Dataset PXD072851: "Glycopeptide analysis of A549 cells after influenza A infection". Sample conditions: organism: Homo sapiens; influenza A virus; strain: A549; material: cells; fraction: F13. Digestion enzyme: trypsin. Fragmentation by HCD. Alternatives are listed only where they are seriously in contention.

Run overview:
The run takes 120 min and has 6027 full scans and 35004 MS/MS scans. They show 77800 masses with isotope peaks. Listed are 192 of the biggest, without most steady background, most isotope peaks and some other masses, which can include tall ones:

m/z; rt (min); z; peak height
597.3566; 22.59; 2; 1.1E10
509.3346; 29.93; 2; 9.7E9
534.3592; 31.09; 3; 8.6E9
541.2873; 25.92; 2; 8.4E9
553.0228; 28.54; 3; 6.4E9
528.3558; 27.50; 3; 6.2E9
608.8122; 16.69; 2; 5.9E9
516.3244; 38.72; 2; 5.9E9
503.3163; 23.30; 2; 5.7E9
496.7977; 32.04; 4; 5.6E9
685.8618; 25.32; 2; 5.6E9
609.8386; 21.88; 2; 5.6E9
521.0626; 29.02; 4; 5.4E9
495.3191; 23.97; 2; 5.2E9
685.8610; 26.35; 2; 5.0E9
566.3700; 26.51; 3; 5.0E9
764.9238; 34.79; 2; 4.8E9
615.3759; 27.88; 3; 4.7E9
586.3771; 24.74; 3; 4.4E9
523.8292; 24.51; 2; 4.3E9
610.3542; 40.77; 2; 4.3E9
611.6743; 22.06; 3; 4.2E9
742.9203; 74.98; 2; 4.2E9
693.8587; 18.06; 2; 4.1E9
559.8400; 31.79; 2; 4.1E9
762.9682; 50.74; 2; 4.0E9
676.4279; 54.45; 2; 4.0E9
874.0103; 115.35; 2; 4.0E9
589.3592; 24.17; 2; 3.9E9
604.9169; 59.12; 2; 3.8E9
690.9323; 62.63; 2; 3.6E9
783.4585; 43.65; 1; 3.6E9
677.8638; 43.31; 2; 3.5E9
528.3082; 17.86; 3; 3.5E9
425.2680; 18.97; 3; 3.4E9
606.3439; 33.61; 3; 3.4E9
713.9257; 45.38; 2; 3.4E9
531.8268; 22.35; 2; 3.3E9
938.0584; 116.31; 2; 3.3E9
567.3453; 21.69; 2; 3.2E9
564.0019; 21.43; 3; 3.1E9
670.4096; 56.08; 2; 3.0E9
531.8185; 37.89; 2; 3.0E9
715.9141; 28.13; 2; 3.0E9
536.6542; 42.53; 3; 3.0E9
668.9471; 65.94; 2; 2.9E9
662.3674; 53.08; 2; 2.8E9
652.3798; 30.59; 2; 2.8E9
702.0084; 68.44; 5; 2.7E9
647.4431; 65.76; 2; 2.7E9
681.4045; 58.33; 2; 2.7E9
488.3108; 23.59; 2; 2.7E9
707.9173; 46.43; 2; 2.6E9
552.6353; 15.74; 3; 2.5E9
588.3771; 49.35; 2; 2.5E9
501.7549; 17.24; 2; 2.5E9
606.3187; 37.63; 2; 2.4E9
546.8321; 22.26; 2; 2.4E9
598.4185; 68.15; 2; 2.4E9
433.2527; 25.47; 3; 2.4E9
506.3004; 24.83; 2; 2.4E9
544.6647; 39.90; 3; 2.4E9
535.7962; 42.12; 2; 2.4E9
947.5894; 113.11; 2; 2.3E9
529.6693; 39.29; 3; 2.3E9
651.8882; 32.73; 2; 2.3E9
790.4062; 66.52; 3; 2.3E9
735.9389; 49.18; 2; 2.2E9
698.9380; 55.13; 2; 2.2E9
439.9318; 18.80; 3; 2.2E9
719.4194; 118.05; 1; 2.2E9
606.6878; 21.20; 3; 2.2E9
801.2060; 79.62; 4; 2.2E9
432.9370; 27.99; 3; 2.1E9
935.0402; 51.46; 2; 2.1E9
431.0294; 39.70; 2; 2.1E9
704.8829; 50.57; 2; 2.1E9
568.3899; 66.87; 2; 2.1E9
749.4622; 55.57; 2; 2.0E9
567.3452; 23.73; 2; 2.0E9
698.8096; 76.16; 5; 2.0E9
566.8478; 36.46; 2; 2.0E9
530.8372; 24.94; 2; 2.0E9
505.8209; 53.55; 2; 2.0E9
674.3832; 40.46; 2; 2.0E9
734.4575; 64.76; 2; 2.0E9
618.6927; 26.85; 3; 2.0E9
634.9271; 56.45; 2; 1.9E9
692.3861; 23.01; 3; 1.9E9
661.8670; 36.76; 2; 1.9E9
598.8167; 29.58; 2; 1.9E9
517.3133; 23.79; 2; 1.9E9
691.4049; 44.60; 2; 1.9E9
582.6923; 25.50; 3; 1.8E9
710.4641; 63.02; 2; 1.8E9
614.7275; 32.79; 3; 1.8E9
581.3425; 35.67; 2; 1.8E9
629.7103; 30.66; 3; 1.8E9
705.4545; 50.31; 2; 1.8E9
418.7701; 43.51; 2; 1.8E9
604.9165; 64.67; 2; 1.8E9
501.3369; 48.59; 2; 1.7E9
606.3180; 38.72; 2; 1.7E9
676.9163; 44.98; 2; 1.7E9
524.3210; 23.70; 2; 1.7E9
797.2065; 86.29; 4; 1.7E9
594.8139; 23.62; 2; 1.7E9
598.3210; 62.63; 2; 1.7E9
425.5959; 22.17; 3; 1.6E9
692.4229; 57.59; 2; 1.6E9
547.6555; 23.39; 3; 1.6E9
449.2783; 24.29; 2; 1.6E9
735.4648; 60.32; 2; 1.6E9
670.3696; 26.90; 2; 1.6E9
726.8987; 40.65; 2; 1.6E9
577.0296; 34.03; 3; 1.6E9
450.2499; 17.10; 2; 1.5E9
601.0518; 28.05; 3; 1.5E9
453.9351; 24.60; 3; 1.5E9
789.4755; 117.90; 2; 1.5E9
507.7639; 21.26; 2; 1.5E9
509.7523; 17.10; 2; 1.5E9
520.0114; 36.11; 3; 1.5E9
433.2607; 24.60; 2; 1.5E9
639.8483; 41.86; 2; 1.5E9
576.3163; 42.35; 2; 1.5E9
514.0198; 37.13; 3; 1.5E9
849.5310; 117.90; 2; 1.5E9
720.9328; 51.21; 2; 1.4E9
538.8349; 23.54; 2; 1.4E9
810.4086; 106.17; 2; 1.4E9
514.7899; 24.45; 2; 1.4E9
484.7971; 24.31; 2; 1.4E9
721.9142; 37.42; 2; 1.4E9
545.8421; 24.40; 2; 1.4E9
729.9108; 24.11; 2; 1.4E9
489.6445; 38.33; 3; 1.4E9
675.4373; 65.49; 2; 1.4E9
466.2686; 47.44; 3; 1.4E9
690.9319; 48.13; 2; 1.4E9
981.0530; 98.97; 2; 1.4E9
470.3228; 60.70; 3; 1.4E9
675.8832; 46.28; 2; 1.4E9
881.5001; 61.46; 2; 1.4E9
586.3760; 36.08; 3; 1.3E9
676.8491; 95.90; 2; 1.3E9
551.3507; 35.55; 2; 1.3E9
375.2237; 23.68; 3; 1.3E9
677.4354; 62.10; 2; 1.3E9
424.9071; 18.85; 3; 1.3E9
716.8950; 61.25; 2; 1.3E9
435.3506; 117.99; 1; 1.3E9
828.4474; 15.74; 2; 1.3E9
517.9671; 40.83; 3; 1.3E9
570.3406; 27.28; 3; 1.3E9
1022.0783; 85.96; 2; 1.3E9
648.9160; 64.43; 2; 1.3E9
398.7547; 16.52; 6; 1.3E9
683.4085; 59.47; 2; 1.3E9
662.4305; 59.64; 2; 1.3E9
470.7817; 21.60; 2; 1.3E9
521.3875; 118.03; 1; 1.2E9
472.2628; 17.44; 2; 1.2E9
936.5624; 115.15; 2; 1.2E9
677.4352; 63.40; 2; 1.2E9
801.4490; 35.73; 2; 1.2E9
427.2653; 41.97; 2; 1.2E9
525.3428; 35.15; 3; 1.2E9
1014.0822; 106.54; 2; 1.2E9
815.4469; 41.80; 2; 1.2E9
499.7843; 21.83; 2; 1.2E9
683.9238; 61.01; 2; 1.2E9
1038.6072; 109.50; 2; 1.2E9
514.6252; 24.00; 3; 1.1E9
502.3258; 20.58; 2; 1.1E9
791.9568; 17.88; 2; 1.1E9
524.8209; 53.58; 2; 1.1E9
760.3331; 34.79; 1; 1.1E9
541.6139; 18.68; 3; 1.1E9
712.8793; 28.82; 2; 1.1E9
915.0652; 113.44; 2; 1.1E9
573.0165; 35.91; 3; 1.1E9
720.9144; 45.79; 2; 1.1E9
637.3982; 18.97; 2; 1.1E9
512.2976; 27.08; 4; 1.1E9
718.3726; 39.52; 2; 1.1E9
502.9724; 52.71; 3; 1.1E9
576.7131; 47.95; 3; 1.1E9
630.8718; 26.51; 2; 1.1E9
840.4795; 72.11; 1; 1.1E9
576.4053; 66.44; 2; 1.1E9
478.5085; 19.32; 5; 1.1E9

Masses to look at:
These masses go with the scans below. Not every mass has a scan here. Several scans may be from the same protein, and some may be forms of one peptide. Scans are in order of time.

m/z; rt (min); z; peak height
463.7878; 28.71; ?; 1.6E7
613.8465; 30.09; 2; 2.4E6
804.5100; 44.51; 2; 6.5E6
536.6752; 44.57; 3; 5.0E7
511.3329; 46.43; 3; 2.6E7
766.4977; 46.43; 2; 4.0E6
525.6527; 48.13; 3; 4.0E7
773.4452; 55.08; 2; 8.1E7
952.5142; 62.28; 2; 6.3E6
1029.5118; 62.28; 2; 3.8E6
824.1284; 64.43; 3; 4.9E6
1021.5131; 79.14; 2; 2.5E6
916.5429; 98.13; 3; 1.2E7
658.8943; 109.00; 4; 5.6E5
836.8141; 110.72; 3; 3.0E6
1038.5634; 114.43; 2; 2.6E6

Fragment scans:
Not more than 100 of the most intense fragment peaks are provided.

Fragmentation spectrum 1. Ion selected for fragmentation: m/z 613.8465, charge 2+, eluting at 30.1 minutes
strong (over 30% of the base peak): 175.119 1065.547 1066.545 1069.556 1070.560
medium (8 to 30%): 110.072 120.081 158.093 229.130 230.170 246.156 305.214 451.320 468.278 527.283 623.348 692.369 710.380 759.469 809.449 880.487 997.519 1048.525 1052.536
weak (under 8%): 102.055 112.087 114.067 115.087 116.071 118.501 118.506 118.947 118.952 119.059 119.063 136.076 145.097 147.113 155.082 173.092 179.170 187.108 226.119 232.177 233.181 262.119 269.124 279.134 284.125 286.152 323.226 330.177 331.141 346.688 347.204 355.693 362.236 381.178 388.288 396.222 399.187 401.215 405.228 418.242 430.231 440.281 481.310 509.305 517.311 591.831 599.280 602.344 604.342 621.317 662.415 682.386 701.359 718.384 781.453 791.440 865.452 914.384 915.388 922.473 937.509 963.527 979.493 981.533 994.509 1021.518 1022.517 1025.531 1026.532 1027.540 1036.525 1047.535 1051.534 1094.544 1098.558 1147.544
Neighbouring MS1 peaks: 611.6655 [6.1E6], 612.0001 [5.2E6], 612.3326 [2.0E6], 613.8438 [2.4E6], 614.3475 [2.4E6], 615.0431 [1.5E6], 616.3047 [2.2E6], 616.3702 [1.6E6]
Proposed peptides:
#1 [+304.2071]-GFNSVATAR - 99%
Protein: Epoxide hydrolase 1 (EPHX1, P07099)
Assigned peaks:
112.087	R-NH3 immonium
120.081	F immonium
158.093	y1-NH3
175.119	y1
229.130	y2-NH3
246.156	y2
305.214	intact tag
330.177	y3-NH3
347.204	y3
362.236	b1
401.215	y4-NH3
418.242	y4
481.310	a2
509.305	b2
517.311	y5
604.342	y6
623.348	b3
682.386	a4
692.369	b4-H2O
701.359	y7-NH3
710.380	b4
718.384	y7
781.453	a5
791.440	b5-H2O
809.449	b5
865.452	y8
880.487	b6
963.527	b7-H2O
981.533	b7

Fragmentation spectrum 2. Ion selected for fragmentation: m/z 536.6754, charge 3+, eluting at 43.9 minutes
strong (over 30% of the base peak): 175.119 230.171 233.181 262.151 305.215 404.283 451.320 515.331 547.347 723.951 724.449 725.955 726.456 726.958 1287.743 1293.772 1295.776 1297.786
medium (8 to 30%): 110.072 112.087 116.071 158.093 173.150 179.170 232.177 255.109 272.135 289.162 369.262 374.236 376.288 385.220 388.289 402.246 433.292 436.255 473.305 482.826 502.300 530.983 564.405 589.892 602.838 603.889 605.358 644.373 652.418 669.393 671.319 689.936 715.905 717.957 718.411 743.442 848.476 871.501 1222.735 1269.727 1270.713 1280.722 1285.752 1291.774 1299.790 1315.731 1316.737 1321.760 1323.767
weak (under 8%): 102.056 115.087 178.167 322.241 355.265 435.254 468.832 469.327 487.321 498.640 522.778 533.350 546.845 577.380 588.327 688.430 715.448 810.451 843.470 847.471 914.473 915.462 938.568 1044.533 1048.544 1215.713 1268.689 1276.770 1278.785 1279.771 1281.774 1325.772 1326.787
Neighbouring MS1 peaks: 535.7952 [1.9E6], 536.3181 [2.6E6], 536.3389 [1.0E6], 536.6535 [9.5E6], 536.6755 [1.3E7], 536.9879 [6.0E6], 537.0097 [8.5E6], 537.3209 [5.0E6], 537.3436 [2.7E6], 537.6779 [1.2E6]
Proposed peptides:
#1 [+304.2071]-K[+304.2071]QVEILNR - 99%
Protein: Epoxide hydrolase 1 (EPHX1, P07099)
Assigned peaks:
102.056	E immonium
112.087	R-NH3 immonium
158.093	y1-NH3
175.119	y1
272.135	y2-NH3
289.162	y2
305.215	intact tag
369.262	b1++
385.220	y3-NH3
402.246	y3
433.292	b2++
436.255	y7++
482.826	b3++
515.331	y4
547.347	b4++
603.889	b5++
644.373	y5
743.442	y6
871.501	y7

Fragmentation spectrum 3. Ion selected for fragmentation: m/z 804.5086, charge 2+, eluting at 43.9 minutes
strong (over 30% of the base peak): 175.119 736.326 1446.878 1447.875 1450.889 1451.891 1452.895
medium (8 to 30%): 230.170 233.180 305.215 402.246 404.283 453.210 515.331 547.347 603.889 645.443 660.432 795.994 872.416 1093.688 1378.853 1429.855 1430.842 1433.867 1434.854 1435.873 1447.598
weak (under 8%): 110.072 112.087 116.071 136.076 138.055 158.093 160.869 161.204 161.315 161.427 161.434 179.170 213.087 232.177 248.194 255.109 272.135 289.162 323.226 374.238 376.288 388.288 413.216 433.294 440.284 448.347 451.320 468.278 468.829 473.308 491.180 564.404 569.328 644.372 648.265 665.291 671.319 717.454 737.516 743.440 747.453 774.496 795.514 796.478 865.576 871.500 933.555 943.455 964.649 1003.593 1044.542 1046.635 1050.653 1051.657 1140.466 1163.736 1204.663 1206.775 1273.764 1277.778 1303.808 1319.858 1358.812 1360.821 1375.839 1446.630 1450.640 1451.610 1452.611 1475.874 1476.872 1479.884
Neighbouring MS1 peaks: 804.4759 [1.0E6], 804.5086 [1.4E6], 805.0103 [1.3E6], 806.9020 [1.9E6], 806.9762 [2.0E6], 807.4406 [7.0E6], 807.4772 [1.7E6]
Same neutral mass as scan 2, at another charge and at about the same time. Shared peaks include that scan's b5++, y1, y2, y3, y4, y5, y6 and y7.
Proposed peptides:
#1 [+304.2071]-K[+304.2071]QVEILNR - 99%
Protein: Epoxide hydrolase 1 (EPHX1, P07099)
Assigned peaks:
112.087	R-NH3 immonium
158.093	y1-NH3
175.119	y1
272.135	y2-NH3
289.162	y2
305.215	intact tag
402.246	y3
515.331	y4
547.347	b4++
603.889	b5++
644.372	y5
660.432	b6++
717.454	b7++
737.516	b1
743.440	y6
795.994	precursor-NH3++
865.576	b2
871.500	y7
964.649	b3
1093.688	b4
1206.775	b5
1319.858	b6

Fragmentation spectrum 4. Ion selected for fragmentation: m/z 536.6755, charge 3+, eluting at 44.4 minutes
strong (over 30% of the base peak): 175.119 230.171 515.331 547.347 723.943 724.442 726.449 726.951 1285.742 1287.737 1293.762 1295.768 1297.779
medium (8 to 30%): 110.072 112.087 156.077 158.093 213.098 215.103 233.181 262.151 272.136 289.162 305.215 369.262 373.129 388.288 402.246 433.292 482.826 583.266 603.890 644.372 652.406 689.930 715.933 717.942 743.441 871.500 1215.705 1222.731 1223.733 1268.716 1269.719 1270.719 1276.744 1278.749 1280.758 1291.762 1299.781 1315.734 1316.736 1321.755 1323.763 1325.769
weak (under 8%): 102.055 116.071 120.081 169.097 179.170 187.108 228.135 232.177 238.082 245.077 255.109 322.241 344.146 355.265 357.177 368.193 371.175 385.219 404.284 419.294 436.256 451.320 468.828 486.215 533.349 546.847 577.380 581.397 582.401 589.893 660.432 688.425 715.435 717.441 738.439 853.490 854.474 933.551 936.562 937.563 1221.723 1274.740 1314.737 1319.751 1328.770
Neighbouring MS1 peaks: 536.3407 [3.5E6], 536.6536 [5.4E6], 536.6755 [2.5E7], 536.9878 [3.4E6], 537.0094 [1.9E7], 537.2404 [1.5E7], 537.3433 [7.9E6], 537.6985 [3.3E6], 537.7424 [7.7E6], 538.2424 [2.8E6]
Same precursor as scan 2. The peaks in common include that scan's y1, y2, y3, y4, y5, y6, y7 and y7++.
Proposed peptides:
#1 [+304.2071]-K[+304.2071]QVEILNR - 99%
Protein: Epoxide hydrolase 1 (EPHX1, P07099)
Assigned peaks:
102.055	E immonium
112.087	R-NH3 immonium
158.093	y1-NH3
175.119	y1
272.136	y2-NH3
289.162	y2
305.215	intact tag
357.177	int QVE
369.262	b1++
385.219	y3-NH3
402.246	y3
433.292	b2++
436.256	y7++
482.826	b3++
515.331	y4
547.347	b4++
603.890	b5++
644.372	y5
660.432	b6++
743.441	y6
853.490	y7-H2O
854.474	y7-NH3
871.500	y7

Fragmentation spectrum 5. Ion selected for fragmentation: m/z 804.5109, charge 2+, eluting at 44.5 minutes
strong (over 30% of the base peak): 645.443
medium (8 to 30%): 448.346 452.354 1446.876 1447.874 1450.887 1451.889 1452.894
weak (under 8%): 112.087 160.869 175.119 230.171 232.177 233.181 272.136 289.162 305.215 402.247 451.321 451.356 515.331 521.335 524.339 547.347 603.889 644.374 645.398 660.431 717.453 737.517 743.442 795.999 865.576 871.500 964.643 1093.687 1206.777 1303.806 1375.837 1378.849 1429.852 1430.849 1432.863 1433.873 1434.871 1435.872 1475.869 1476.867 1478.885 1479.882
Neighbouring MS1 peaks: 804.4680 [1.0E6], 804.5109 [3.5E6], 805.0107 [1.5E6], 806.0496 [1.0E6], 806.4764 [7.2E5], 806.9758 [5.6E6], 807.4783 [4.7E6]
Same neutral mass as scan 4, at another charge and at about the same time. The peaks in common include that scan's b6++, y1, y2, y3, y4, y5, y6 and y7.
Proposed peptides:
#1 [+304.2071]-K[+304.2071]QVEILNR - 99%
Protein: Epoxide hydrolase 1 (EPHX1, P07099)
Assigned peaks:
112.087	R-NH3 immonium
175.119	y1
272.136	y2-NH3
289.162	y2
305.215	intact tag
402.247	y3
515.331	y4
547.347	b4++
603.889	b5++
644.374	y5
660.431	b6++
717.453	b7++
737.517	b1
743.442	y6
795.999	precursor-NH3++
865.576	b2
871.500	y7
964.643	b3
1093.687	b4
1206.777	b5

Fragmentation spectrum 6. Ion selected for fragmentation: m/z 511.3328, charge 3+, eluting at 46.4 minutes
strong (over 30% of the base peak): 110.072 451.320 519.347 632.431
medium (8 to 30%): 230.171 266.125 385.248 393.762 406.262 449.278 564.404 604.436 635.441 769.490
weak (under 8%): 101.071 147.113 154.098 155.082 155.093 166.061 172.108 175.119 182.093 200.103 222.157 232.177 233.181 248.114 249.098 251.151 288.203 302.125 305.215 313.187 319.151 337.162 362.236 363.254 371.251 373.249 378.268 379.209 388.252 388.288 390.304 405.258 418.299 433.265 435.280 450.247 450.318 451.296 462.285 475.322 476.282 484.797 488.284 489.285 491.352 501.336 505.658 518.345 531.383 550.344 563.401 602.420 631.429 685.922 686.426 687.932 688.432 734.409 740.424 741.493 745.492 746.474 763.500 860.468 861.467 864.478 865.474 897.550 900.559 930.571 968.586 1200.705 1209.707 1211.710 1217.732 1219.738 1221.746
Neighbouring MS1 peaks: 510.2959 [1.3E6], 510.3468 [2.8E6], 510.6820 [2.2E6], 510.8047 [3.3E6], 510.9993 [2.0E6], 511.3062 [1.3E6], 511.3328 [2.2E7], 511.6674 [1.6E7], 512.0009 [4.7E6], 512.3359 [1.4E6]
Proposed peptides:
#1 [+304.2071]-TIIHQAIK[+304.2071] - 99%
Protein: Pseudouridylate synthase 7 homolog (PUS7, Q96PZ0)
Assigned peaks:
101.071	Q immonium
110.072	H immonium
172.108	int QA-CO
200.103	int QA
251.151	int IH
266.125	int HQ
305.215	intact tag
313.187	int QAI
337.162	int HQA
378.268	a1
379.209	int IHQ
385.248	b4++
406.262	b1
449.278	b5++
450.247	int IHQA
451.320	y1
476.282	b6-NH3++
484.797	b6++
491.352	a2
501.336	b2-H2O
505.658	precursor-NH3+++
519.347	b2
564.404	y2
604.436	a3
632.431	b3
635.441	y3
741.493	a4
745.492	y4-H2O
746.474	y4-NH3
763.500	y4
769.490	b4
897.550	b5
900.559	y5
968.586	b6

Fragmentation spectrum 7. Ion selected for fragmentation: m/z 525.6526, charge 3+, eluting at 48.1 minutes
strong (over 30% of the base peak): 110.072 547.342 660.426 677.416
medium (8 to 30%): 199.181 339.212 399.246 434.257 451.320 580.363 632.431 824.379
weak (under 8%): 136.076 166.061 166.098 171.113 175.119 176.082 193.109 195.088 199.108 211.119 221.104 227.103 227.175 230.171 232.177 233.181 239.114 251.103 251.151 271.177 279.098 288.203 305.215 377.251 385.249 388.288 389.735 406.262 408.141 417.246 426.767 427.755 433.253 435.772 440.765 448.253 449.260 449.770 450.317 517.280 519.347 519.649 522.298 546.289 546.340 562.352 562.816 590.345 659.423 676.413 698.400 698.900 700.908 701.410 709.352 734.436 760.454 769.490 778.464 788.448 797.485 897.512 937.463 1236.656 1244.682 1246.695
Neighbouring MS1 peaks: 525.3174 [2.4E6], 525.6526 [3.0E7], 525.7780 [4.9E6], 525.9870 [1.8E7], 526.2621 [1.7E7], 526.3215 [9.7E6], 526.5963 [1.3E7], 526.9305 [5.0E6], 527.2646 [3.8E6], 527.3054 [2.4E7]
Proposed peptides:
#1 [+304.2071]-ELLHTPEK[+304.2071] - 99%
Protein: Epoxide hydrolase 1 (EPHX1, P07099)
Assigned peaks:
110.072	H immonium
171.113	int TP-CO
199.108	int TP
199.181	int LL-CO
211.119	int HT-CO
221.104	int HT-H2O
227.103	int PE
227.175	int LL
239.114	int HT
251.151	int LH
305.215	intact tag
339.212	y3++
389.735	y4++
399.246	b4++
406.262	a1
434.257	b1
440.765	b5-H2O++
449.260	y5-H2O++
449.770	b5++
451.320	y1
519.347	a2
519.649	precursor-H2O+++
547.342	b2
562.352	y2-H2O
562.816	b7++
580.363	y2
632.431	a3
660.426	b3
677.416	y3
760.454	y4-H2O
769.490	a4
778.464	y4
797.485	b4
897.512	y5-H2O

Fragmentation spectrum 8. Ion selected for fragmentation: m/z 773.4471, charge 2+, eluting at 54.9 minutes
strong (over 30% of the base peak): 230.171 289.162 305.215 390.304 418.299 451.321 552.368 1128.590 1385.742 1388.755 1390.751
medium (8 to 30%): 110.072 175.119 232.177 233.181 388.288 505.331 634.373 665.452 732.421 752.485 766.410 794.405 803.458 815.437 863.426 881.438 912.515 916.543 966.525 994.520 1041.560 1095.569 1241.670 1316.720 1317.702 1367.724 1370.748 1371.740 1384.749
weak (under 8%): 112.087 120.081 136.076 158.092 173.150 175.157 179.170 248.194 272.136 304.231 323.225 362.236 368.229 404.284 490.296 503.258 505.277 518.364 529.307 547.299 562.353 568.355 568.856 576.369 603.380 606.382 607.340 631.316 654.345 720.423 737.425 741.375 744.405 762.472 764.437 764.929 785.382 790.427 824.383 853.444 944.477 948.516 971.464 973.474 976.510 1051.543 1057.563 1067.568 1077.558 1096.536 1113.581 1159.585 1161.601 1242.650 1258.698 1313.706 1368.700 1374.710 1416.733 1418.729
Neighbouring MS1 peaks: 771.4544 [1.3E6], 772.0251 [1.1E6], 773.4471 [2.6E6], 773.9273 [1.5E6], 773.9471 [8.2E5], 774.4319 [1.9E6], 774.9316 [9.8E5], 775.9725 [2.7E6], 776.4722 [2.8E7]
Proposed peptides:
#1 [+304.2071]-LSEC[+57.0215]SLTK[+304.2071] - 99%
Protein: Pseudouridylate synthase 7 homolog (PUS7, Q96PZ0)
Assigned peaks:
305.215	intact tag
368.229	y4-NH3++
390.304	a1
418.299	b1
451.321	y1
505.331	b2
552.368	y2
606.382	a3
634.373	b3
665.452	y3
752.485	y4
764.437	precursor-H2O++
764.929	precursor-NH3++
766.410	a4
794.405	b4
853.444	a5
863.426	b5-H2O
881.438	b5
912.515	y5
966.525	a6
976.510	b6-H2O
994.520	b6
1041.560	y6
1067.568	a7
1077.558	b7-H2O
1095.569	b7
1128.590	y7

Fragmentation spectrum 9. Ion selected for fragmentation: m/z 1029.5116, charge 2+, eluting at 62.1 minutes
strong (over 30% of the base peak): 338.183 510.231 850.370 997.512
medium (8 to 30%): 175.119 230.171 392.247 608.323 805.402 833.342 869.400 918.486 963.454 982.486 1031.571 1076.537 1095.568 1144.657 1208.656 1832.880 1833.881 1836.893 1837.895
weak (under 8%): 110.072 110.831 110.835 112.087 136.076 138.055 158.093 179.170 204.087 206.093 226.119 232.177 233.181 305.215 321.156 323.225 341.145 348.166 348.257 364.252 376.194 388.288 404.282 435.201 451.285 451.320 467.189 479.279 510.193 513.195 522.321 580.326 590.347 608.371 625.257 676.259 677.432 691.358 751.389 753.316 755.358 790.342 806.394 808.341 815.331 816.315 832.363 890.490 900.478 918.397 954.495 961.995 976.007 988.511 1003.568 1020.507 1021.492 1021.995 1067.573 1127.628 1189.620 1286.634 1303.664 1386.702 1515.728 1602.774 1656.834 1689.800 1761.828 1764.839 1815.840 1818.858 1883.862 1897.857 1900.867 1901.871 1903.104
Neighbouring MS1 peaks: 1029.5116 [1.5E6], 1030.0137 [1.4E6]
Proposed peptides:
#1 [+304.2071]-SSEM[+15.9949]NILIPQDGDYR - 99%
Protein: Adenylyl cyclase-associated protein 2 (CAP2, P40123)
Assigned peaks:
112.087	R-NH3 immonium
136.076	Y immonium
158.093	y1-NH3
175.119	y1
226.119	int PQ
305.215	intact tag
321.156	y2-NH3
338.183	y2
341.145	int PQD
364.252	a1
392.247	b1
435.201	y3-H2O
451.285	a2
479.279	b2
510.231	y4
513.195	int PQDGD
580.326	a3
608.323	b3
625.257	y5
676.259	int PQDGDY
691.358	b4-CH4SO
753.316	y6
755.358	b4
805.402	b5-CH4SO
832.363	y7-H2O
833.342	y7-NH3
850.370	y7
869.400	b5
918.486	b6-CH4SO
954.495	a6
963.454	y8
982.486	b6
997.512	precursor-CH4SO++
1020.507	precursor-H2O++
1031.571	b7-CH4SO
1067.573	a7
1076.537	y9
1095.568	b7
1144.657	b8-CH4SO
1189.620	y10
1208.656	b8
1286.634	y11-NH3
1303.664	y11
1386.702	y12-CH4SO
1602.774	y14-CH4SO
1656.834	b13-CH4SO

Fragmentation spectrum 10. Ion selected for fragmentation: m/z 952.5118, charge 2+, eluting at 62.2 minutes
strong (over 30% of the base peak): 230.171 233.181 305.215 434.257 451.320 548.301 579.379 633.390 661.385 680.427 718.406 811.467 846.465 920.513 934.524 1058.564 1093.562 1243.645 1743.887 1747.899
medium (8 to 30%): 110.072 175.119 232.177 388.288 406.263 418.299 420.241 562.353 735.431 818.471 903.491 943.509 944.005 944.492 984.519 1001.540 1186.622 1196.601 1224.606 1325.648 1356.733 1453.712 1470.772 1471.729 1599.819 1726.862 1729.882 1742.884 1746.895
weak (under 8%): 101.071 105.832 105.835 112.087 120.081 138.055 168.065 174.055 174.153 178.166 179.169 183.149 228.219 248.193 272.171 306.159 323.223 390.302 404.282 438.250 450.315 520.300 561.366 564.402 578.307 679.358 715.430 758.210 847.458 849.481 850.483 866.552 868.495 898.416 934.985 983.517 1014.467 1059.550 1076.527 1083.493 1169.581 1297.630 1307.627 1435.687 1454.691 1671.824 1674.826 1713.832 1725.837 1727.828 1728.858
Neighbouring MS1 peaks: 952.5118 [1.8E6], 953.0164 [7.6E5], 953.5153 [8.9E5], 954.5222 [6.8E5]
Proposed peptides:
#1 [+304.2071]-ENLGQGW[+3.9949]MTQK[+304.2071] - 90%
Protein: Epoxide hydrolase 1 (EPHX1, P07099)
Assigned peaks:
101.071	Q immonium
305.215	intact tag
406.263	a1
434.257	b1
451.320	y1
520.300	a2
548.301	b2
561.366	y2-H2O
562.353	y2-NH3
579.379	y2
633.390	a3
661.385	b3
680.427	y3
718.406	b4
811.467	y4
818.471	a5
846.465	b5
903.491	b6
943.509	precursor-H2O++
944.005	precursor-NH3++
984.519	y5-NH3
1001.540	y5
1058.564	y6
1076.527	b7-NH3
1093.562	b7
1186.622	y7
1196.601	a8
1224.606	b8
1243.645	y8
1325.648	b9
1356.733	y9
1435.687	b10-H2O
1453.712	b10
1470.772	y10

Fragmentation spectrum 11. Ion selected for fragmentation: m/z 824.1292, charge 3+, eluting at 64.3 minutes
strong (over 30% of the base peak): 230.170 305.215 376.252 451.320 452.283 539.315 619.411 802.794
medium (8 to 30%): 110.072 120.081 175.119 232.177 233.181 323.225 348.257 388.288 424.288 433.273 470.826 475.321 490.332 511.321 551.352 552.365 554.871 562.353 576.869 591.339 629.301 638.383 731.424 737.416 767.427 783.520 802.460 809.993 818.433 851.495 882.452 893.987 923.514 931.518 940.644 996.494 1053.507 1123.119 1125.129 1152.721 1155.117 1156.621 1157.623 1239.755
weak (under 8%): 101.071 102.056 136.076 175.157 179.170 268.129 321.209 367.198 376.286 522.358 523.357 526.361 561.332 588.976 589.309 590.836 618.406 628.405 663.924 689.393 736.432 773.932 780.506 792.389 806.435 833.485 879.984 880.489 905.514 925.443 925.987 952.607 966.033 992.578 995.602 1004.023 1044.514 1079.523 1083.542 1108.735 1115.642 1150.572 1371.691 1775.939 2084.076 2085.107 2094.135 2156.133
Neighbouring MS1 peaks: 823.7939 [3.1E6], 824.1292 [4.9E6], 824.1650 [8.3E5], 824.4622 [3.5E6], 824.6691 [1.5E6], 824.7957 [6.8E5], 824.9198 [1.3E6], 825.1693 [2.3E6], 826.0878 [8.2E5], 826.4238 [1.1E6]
Proposed peptides:
#1 [+304.2071]-AYPTSVC[+57.0215]FSPDGK[+304.2071]K[+304.2071] isolated at M+1 - 99%
Protein: Peptidylprolyl isomerase domain and WD repeat-containing protein 1 (PPWD1, Q96BP3)
Assigned peaks:
120.081	F immonium
136.076	Y immonium
305.215	intact tag
348.257	a1
376.252	b1
451.320	y1
470.826	y3++
511.321	a2
539.315	b2
576.869	y5++
737.416	b4
773.932	y8++
806.435	b5-H2O
905.514	b6-H2O
923.514	b6
940.644	y3
966.033	y12++
1083.542	b7
1152.721	y5
1239.755	y6
2094.135	y13

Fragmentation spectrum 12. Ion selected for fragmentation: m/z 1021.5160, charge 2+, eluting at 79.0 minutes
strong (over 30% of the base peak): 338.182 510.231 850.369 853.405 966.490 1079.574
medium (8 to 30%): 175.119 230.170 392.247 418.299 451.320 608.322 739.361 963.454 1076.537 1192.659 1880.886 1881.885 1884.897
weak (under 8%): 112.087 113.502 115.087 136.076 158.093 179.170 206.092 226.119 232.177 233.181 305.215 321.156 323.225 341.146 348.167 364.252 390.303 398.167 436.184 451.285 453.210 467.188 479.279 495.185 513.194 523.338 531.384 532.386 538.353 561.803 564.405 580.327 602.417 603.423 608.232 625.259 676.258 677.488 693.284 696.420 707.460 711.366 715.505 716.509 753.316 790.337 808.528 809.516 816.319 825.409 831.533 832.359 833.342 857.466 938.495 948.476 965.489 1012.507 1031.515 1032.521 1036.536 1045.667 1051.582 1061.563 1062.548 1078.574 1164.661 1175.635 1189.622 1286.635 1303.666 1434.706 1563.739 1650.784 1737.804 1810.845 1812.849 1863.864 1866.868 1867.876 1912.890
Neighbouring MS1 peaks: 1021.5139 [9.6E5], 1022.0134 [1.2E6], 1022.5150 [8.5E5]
Against scan 9, this peptide measures about 15.99 Da lighter. Recurring here: that scan's y4, y5, y6, y7, y8, y9, y10 and y11. Shifted by that mass: scan 9's b4 to 739.361, b5 to 853.405, b6 to 966.490, b7 to 1079.574, b8 to 1192.659.
Proposed peptides:
#1 [+304.2071]-SSEMNILIPQDGDYR - 99%
Protein: Adenylyl cyclase-associated protein 2 (CAP2, P40123)
Assigned peaks:
112.087	R-NH3 immonium
136.076	Y immonium
158.093	y1-NH3
175.119	y1
226.119	int PQ
305.215	intact tag
321.156	y2-NH3
338.182	y2
341.146	int PQD
364.252	a1
392.247	b1
398.167	int PQDG
436.184	y3-NH3
451.285	a2
453.210	y3
479.279	b2
510.231	y4
513.194	int PQDGD
580.327	a3
608.232	y5-NH3
608.322	b3
625.259	y5
676.258	int PQDGDY
711.366	a4
739.361	b4
753.316	y6
825.409	a5
832.359	y7-H2O
833.342	y7-NH3
850.369	y7
853.405	b5
938.495	a6
948.476	b6-H2O
963.454	y8
966.490	b6
1012.507	precursor-H2O++
1051.582	a7
1061.563	b7-H2O
1062.548	b7-NH3
1076.537	y9
1079.574	b7
1164.661	a8
1175.635	b8-NH3
1189.622	y10
1192.659	b8
1286.635	y11-NH3
1303.666	y11
1434.706	y12
1563.739	y13
1650.784	y14

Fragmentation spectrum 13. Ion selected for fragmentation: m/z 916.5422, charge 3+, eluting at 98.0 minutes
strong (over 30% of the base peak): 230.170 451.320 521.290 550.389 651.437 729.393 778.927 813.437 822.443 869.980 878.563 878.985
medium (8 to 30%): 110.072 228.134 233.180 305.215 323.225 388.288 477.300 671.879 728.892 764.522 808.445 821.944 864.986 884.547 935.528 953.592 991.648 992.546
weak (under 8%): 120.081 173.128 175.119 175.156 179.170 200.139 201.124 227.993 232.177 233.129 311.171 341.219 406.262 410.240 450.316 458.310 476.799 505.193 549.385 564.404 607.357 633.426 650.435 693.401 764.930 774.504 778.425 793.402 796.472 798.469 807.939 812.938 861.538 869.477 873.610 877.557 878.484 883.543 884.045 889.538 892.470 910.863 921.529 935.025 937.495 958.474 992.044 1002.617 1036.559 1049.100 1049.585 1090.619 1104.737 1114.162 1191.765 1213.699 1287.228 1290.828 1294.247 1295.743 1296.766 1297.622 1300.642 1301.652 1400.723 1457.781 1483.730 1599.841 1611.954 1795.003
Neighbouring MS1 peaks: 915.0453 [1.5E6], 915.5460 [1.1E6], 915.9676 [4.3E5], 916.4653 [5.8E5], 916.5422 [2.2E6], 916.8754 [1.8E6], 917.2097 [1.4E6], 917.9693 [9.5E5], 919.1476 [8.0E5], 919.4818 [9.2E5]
Proposed peptides:
#1 [+304.2071]-TDK[+304.2071]PYEDVSIINITVK[+304.2071] - 99%
Protein: Peptidylprolyl isomerase domain and WD repeat-containing protein 1 (PPWD1, Q96BP3)
Assigned peaks:
173.128	int SI-CO
200.139	int IN-CO
201.124	int SI
228.134	int IN
305.215	intact tag
341.219	int IIN
406.262	b1
451.320	y1
477.300	b3++
505.193	int PYED
521.290	b2
550.389	y2
607.357	b5++
633.426	y3-H2O
651.437	y3
671.879	b6++
729.393	b7++
764.522	y4
778.927	b8++
813.437	b9-H2O++
822.443	b9++
861.538	y5-NH3
869.980	b10-H2O++
878.563	y5
878.985	b10++
910.863	precursor-NH3+++
935.528	b11++
953.592	b3
991.648	y6
992.546	b12++
1049.100	b13++
1090.619	b14-H2O++
1104.737	y7
1114.162	y14++
1191.765	y8
1213.699	b5
1290.828	y9
1457.781	b7
1795.003	y13

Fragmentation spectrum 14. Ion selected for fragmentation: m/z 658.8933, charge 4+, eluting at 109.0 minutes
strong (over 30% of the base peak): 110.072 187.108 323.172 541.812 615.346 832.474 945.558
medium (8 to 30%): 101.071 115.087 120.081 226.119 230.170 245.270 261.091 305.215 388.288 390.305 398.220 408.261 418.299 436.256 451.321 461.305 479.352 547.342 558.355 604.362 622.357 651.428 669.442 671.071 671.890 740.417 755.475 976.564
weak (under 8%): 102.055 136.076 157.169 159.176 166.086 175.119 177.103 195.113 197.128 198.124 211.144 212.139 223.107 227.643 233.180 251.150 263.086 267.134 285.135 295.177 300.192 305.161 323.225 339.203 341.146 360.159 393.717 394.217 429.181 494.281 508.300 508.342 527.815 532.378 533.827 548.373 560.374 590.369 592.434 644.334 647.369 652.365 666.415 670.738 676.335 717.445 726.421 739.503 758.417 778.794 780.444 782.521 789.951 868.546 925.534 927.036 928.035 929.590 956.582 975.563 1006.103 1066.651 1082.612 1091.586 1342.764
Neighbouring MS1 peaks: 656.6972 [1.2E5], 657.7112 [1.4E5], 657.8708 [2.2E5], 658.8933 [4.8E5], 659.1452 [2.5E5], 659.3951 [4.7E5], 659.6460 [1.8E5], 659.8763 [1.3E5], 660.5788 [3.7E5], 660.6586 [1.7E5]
Proposed peptides:
#1 [+304.2071]-IEGLDIHFIHVK[+304.2071]PPQLPA - 99%
Protein: Epoxide hydrolase 1 (EPHX1, P07099)
Assigned peaks:
101.071	Q immonium
102.055	E immonium
110.072	H immonium
120.081	F immonium
187.108	y2
195.113	int PP
198.124	int PQ-CO
211.144	int LP
226.119	int PQ
251.150	int IH
285.135	int HF
300.192	y3
305.215	intact tag
323.172	int PPQ
339.203	int PQL
390.305	a1
398.220	int IHF
418.299	b1
436.256	int PPQL
532.378	int VK[+304.2071]
541.812	b7++
547.342	b2
604.362	b3
615.346	b8++
622.357	y6
669.442	int HVK[+304.2071]
671.071	b12+++
671.890	b9++
717.445	b4
740.417	b10++
755.475	int K[+304.2071]PPQ
782.521	int IHVK[+304.2071]
789.951	b11++
832.474	b5
945.558	b6
1006.103	b12++
1082.612	b7
1342.764	b9

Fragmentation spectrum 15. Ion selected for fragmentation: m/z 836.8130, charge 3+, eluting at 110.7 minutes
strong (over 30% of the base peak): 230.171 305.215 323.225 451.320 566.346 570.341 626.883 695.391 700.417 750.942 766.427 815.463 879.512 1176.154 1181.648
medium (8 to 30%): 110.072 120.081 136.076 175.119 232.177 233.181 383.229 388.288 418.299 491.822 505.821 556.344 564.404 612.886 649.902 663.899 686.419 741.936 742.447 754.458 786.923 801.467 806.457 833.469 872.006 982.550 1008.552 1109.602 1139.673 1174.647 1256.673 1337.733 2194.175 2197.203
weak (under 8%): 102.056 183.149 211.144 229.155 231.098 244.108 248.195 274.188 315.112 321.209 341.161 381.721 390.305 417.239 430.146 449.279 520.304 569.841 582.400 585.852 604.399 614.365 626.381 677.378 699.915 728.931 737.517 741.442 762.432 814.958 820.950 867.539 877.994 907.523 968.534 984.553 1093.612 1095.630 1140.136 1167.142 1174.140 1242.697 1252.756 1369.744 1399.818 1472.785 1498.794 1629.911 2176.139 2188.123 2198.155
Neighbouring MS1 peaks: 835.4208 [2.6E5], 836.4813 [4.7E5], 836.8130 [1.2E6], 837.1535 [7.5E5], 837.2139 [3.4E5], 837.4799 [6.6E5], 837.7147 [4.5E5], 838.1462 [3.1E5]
Proposed peptides:
#1 [+304.2071]-K[+304.2071]C[+57.0215]LELFTELAEDK[+304.2071] - 99%
Protein: Heat shock protein HSP 90-alpha (HSP90AA1, P07900)
Assigned peaks:
102.056	E immonium
120.081	F immonium
231.098	int TE
305.215	intact tag
449.279	b2++
451.320	y1
505.821	b3++
566.346	y2
570.341	b4++
626.883	b5++
677.378	y3-H2O
695.391	y3
700.417	b6++
737.517	b1
741.936	b7-H2O++
750.942	b7++
766.427	y4
815.463	b8++
872.006	b9++
879.512	y5
907.523	b10++
1008.552	y6
1109.602	y7
1139.673	b4
1252.756	b5
1256.673	y8
1369.744	y9
1399.818	b6
1498.794	y10
1629.911	b8

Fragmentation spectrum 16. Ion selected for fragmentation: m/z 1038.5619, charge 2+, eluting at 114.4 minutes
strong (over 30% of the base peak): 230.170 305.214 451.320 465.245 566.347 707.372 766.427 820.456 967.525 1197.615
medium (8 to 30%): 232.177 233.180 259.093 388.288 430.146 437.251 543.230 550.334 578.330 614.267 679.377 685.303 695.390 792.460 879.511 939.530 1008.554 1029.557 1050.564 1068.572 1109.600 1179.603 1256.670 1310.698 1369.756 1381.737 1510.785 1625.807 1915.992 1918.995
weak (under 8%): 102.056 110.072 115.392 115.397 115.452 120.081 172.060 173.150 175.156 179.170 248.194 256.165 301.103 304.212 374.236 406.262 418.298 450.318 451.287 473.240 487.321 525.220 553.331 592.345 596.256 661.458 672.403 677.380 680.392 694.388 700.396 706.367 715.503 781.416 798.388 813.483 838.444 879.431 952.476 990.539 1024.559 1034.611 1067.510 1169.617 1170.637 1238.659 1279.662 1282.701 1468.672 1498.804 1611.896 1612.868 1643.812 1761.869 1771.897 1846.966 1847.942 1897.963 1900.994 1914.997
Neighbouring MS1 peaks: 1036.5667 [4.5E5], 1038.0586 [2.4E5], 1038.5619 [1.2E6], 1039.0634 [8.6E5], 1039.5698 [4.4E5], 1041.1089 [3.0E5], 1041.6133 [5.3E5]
Relative to scan 15, this peptide measures about 432.31 Da lighter. Shared peaks include scan 15's y3, y4, y5, y6, y7, y8, y9 and y10. Moved by the same mass: that scan's b4 to 707.372 (b3 here), b5 to 820.456 (b4 here), b6 to 967.525 (b5 here), b8 to 1197.615 (b7 here).
Proposed peptides:
#1 [+304.2071]-C[+57.0215]LELFTELAEDK[+304.2071] - 99%
Protein: Heat shock protein HSP 90-alpha (HSP90AA1, P07900)
Assigned peaks:
102.056	E immonium
120.081	F immonium
305.214	intact tag
437.251	a1
451.320	y1
465.245	b1
550.334	a2
566.347	y2
578.330	b2
677.380	y3-H2O
679.377	a3
695.390	y3
707.372	b3
766.427	y4
792.460	a4
820.456	b4
879.511	y5
939.530	a5
967.525	b5
990.539	y6-H2O
1008.554	y6
1029.557	precursor-H2O++
1050.564	b6-H2O
1068.572	b6
1109.600	y7
1169.617	a7
1179.603	b7-H2O
1197.615	b7
1238.659	y8-H2O
1256.670	y8
1282.701	a8
1310.698	b8
1369.756	y9
1381.737	b9
1498.804	y10
1510.785	b10
1625.807	b11

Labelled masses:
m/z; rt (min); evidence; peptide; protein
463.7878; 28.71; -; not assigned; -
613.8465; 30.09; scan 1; [+304.2071]-GFNSVATAR; EPHX1
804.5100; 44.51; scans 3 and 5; [+304.2071]-K[+304.2071]QVEILNR; EPHX1
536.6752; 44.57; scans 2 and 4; [+304.2071]-K[+304.2071]QVEILNR; EPHX1
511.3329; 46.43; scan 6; [+304.2071]-TIIHQAIK[+304.2071]; PUS7
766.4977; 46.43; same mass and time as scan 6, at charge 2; [+304.2071]-TIIHQAIK[+304.2071]; PUS7
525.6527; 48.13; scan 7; [+304.2071]-ELLHTPEK[+304.2071]; EPHX1
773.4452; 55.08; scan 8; [+304.2071]-LSEC[+57.0215]SLTK[+304.2071]; PUS7
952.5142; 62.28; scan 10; [+304.2071]-ENLGQGW[+3.9949]MTQK[+304.2071]; EPHX1
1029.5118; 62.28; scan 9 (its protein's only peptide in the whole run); [+304.2071]-SSEM[+15.9949]NILIPQDGDYR; CAP2 (rests on one peptide)
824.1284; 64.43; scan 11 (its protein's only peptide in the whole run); [+304.2071]-AYPTSVC[+57.0215]FSPDGK[+304.2071]K[+304.2071] isolated at M+1; PPWD1 (rests on one peptide)
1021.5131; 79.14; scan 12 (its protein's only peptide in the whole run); [+304.2071]-SSEMNILIPQDGDYR; CAP2 (rests on one peptide)
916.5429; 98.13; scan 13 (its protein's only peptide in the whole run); [+304.2071]-TDK[+304.2071]PYEDVSIINITVK[+304.2071]; PPWD1 (rests on one peptide)
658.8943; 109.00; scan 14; [+304.2071]-IEGLDIHFIHVK[+304.2071]PPQLPA; EPHX1
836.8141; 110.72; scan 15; [+304.2071]-K[+304.2071]C[+57.0215]LELFTELAEDK[+304.2071]; HSP90AA1
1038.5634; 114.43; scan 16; [+304.2071]-C[+57.0215]LELFTELAEDK[+304.2071]; HSP90AA1

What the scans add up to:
- Scans 1, 2, 3, 4, 5, 7, 10 and 14: 5 peptides of Epoxide hydrolase 1 (EPHX1, P07099). These scans cover residues 105-112, 120-137, 198-206, 376-386 and 404-411 of its 455 residues.
- Scans 6 and 8: 2 peptides of Pseudouridylate synthase 7 homolog (PUS7, Q96PZ0). These scans cover residues 35-42 and 205-212 of its 661 residues.
- Scans 11 and 13: 2 peptides of Peptidylprolyl isomerase domain and WD repeat-containing protein 1 (PPWD1, Q96BP3). These scans cover residues 281-294 and 631-646 of its 646 residues.
- Scans 15 and 16: 2 peptides of Heat shock protein HSP 90-alpha (HSP90AA1, P07900). These scans cover residues 419-431 of its 732 residues.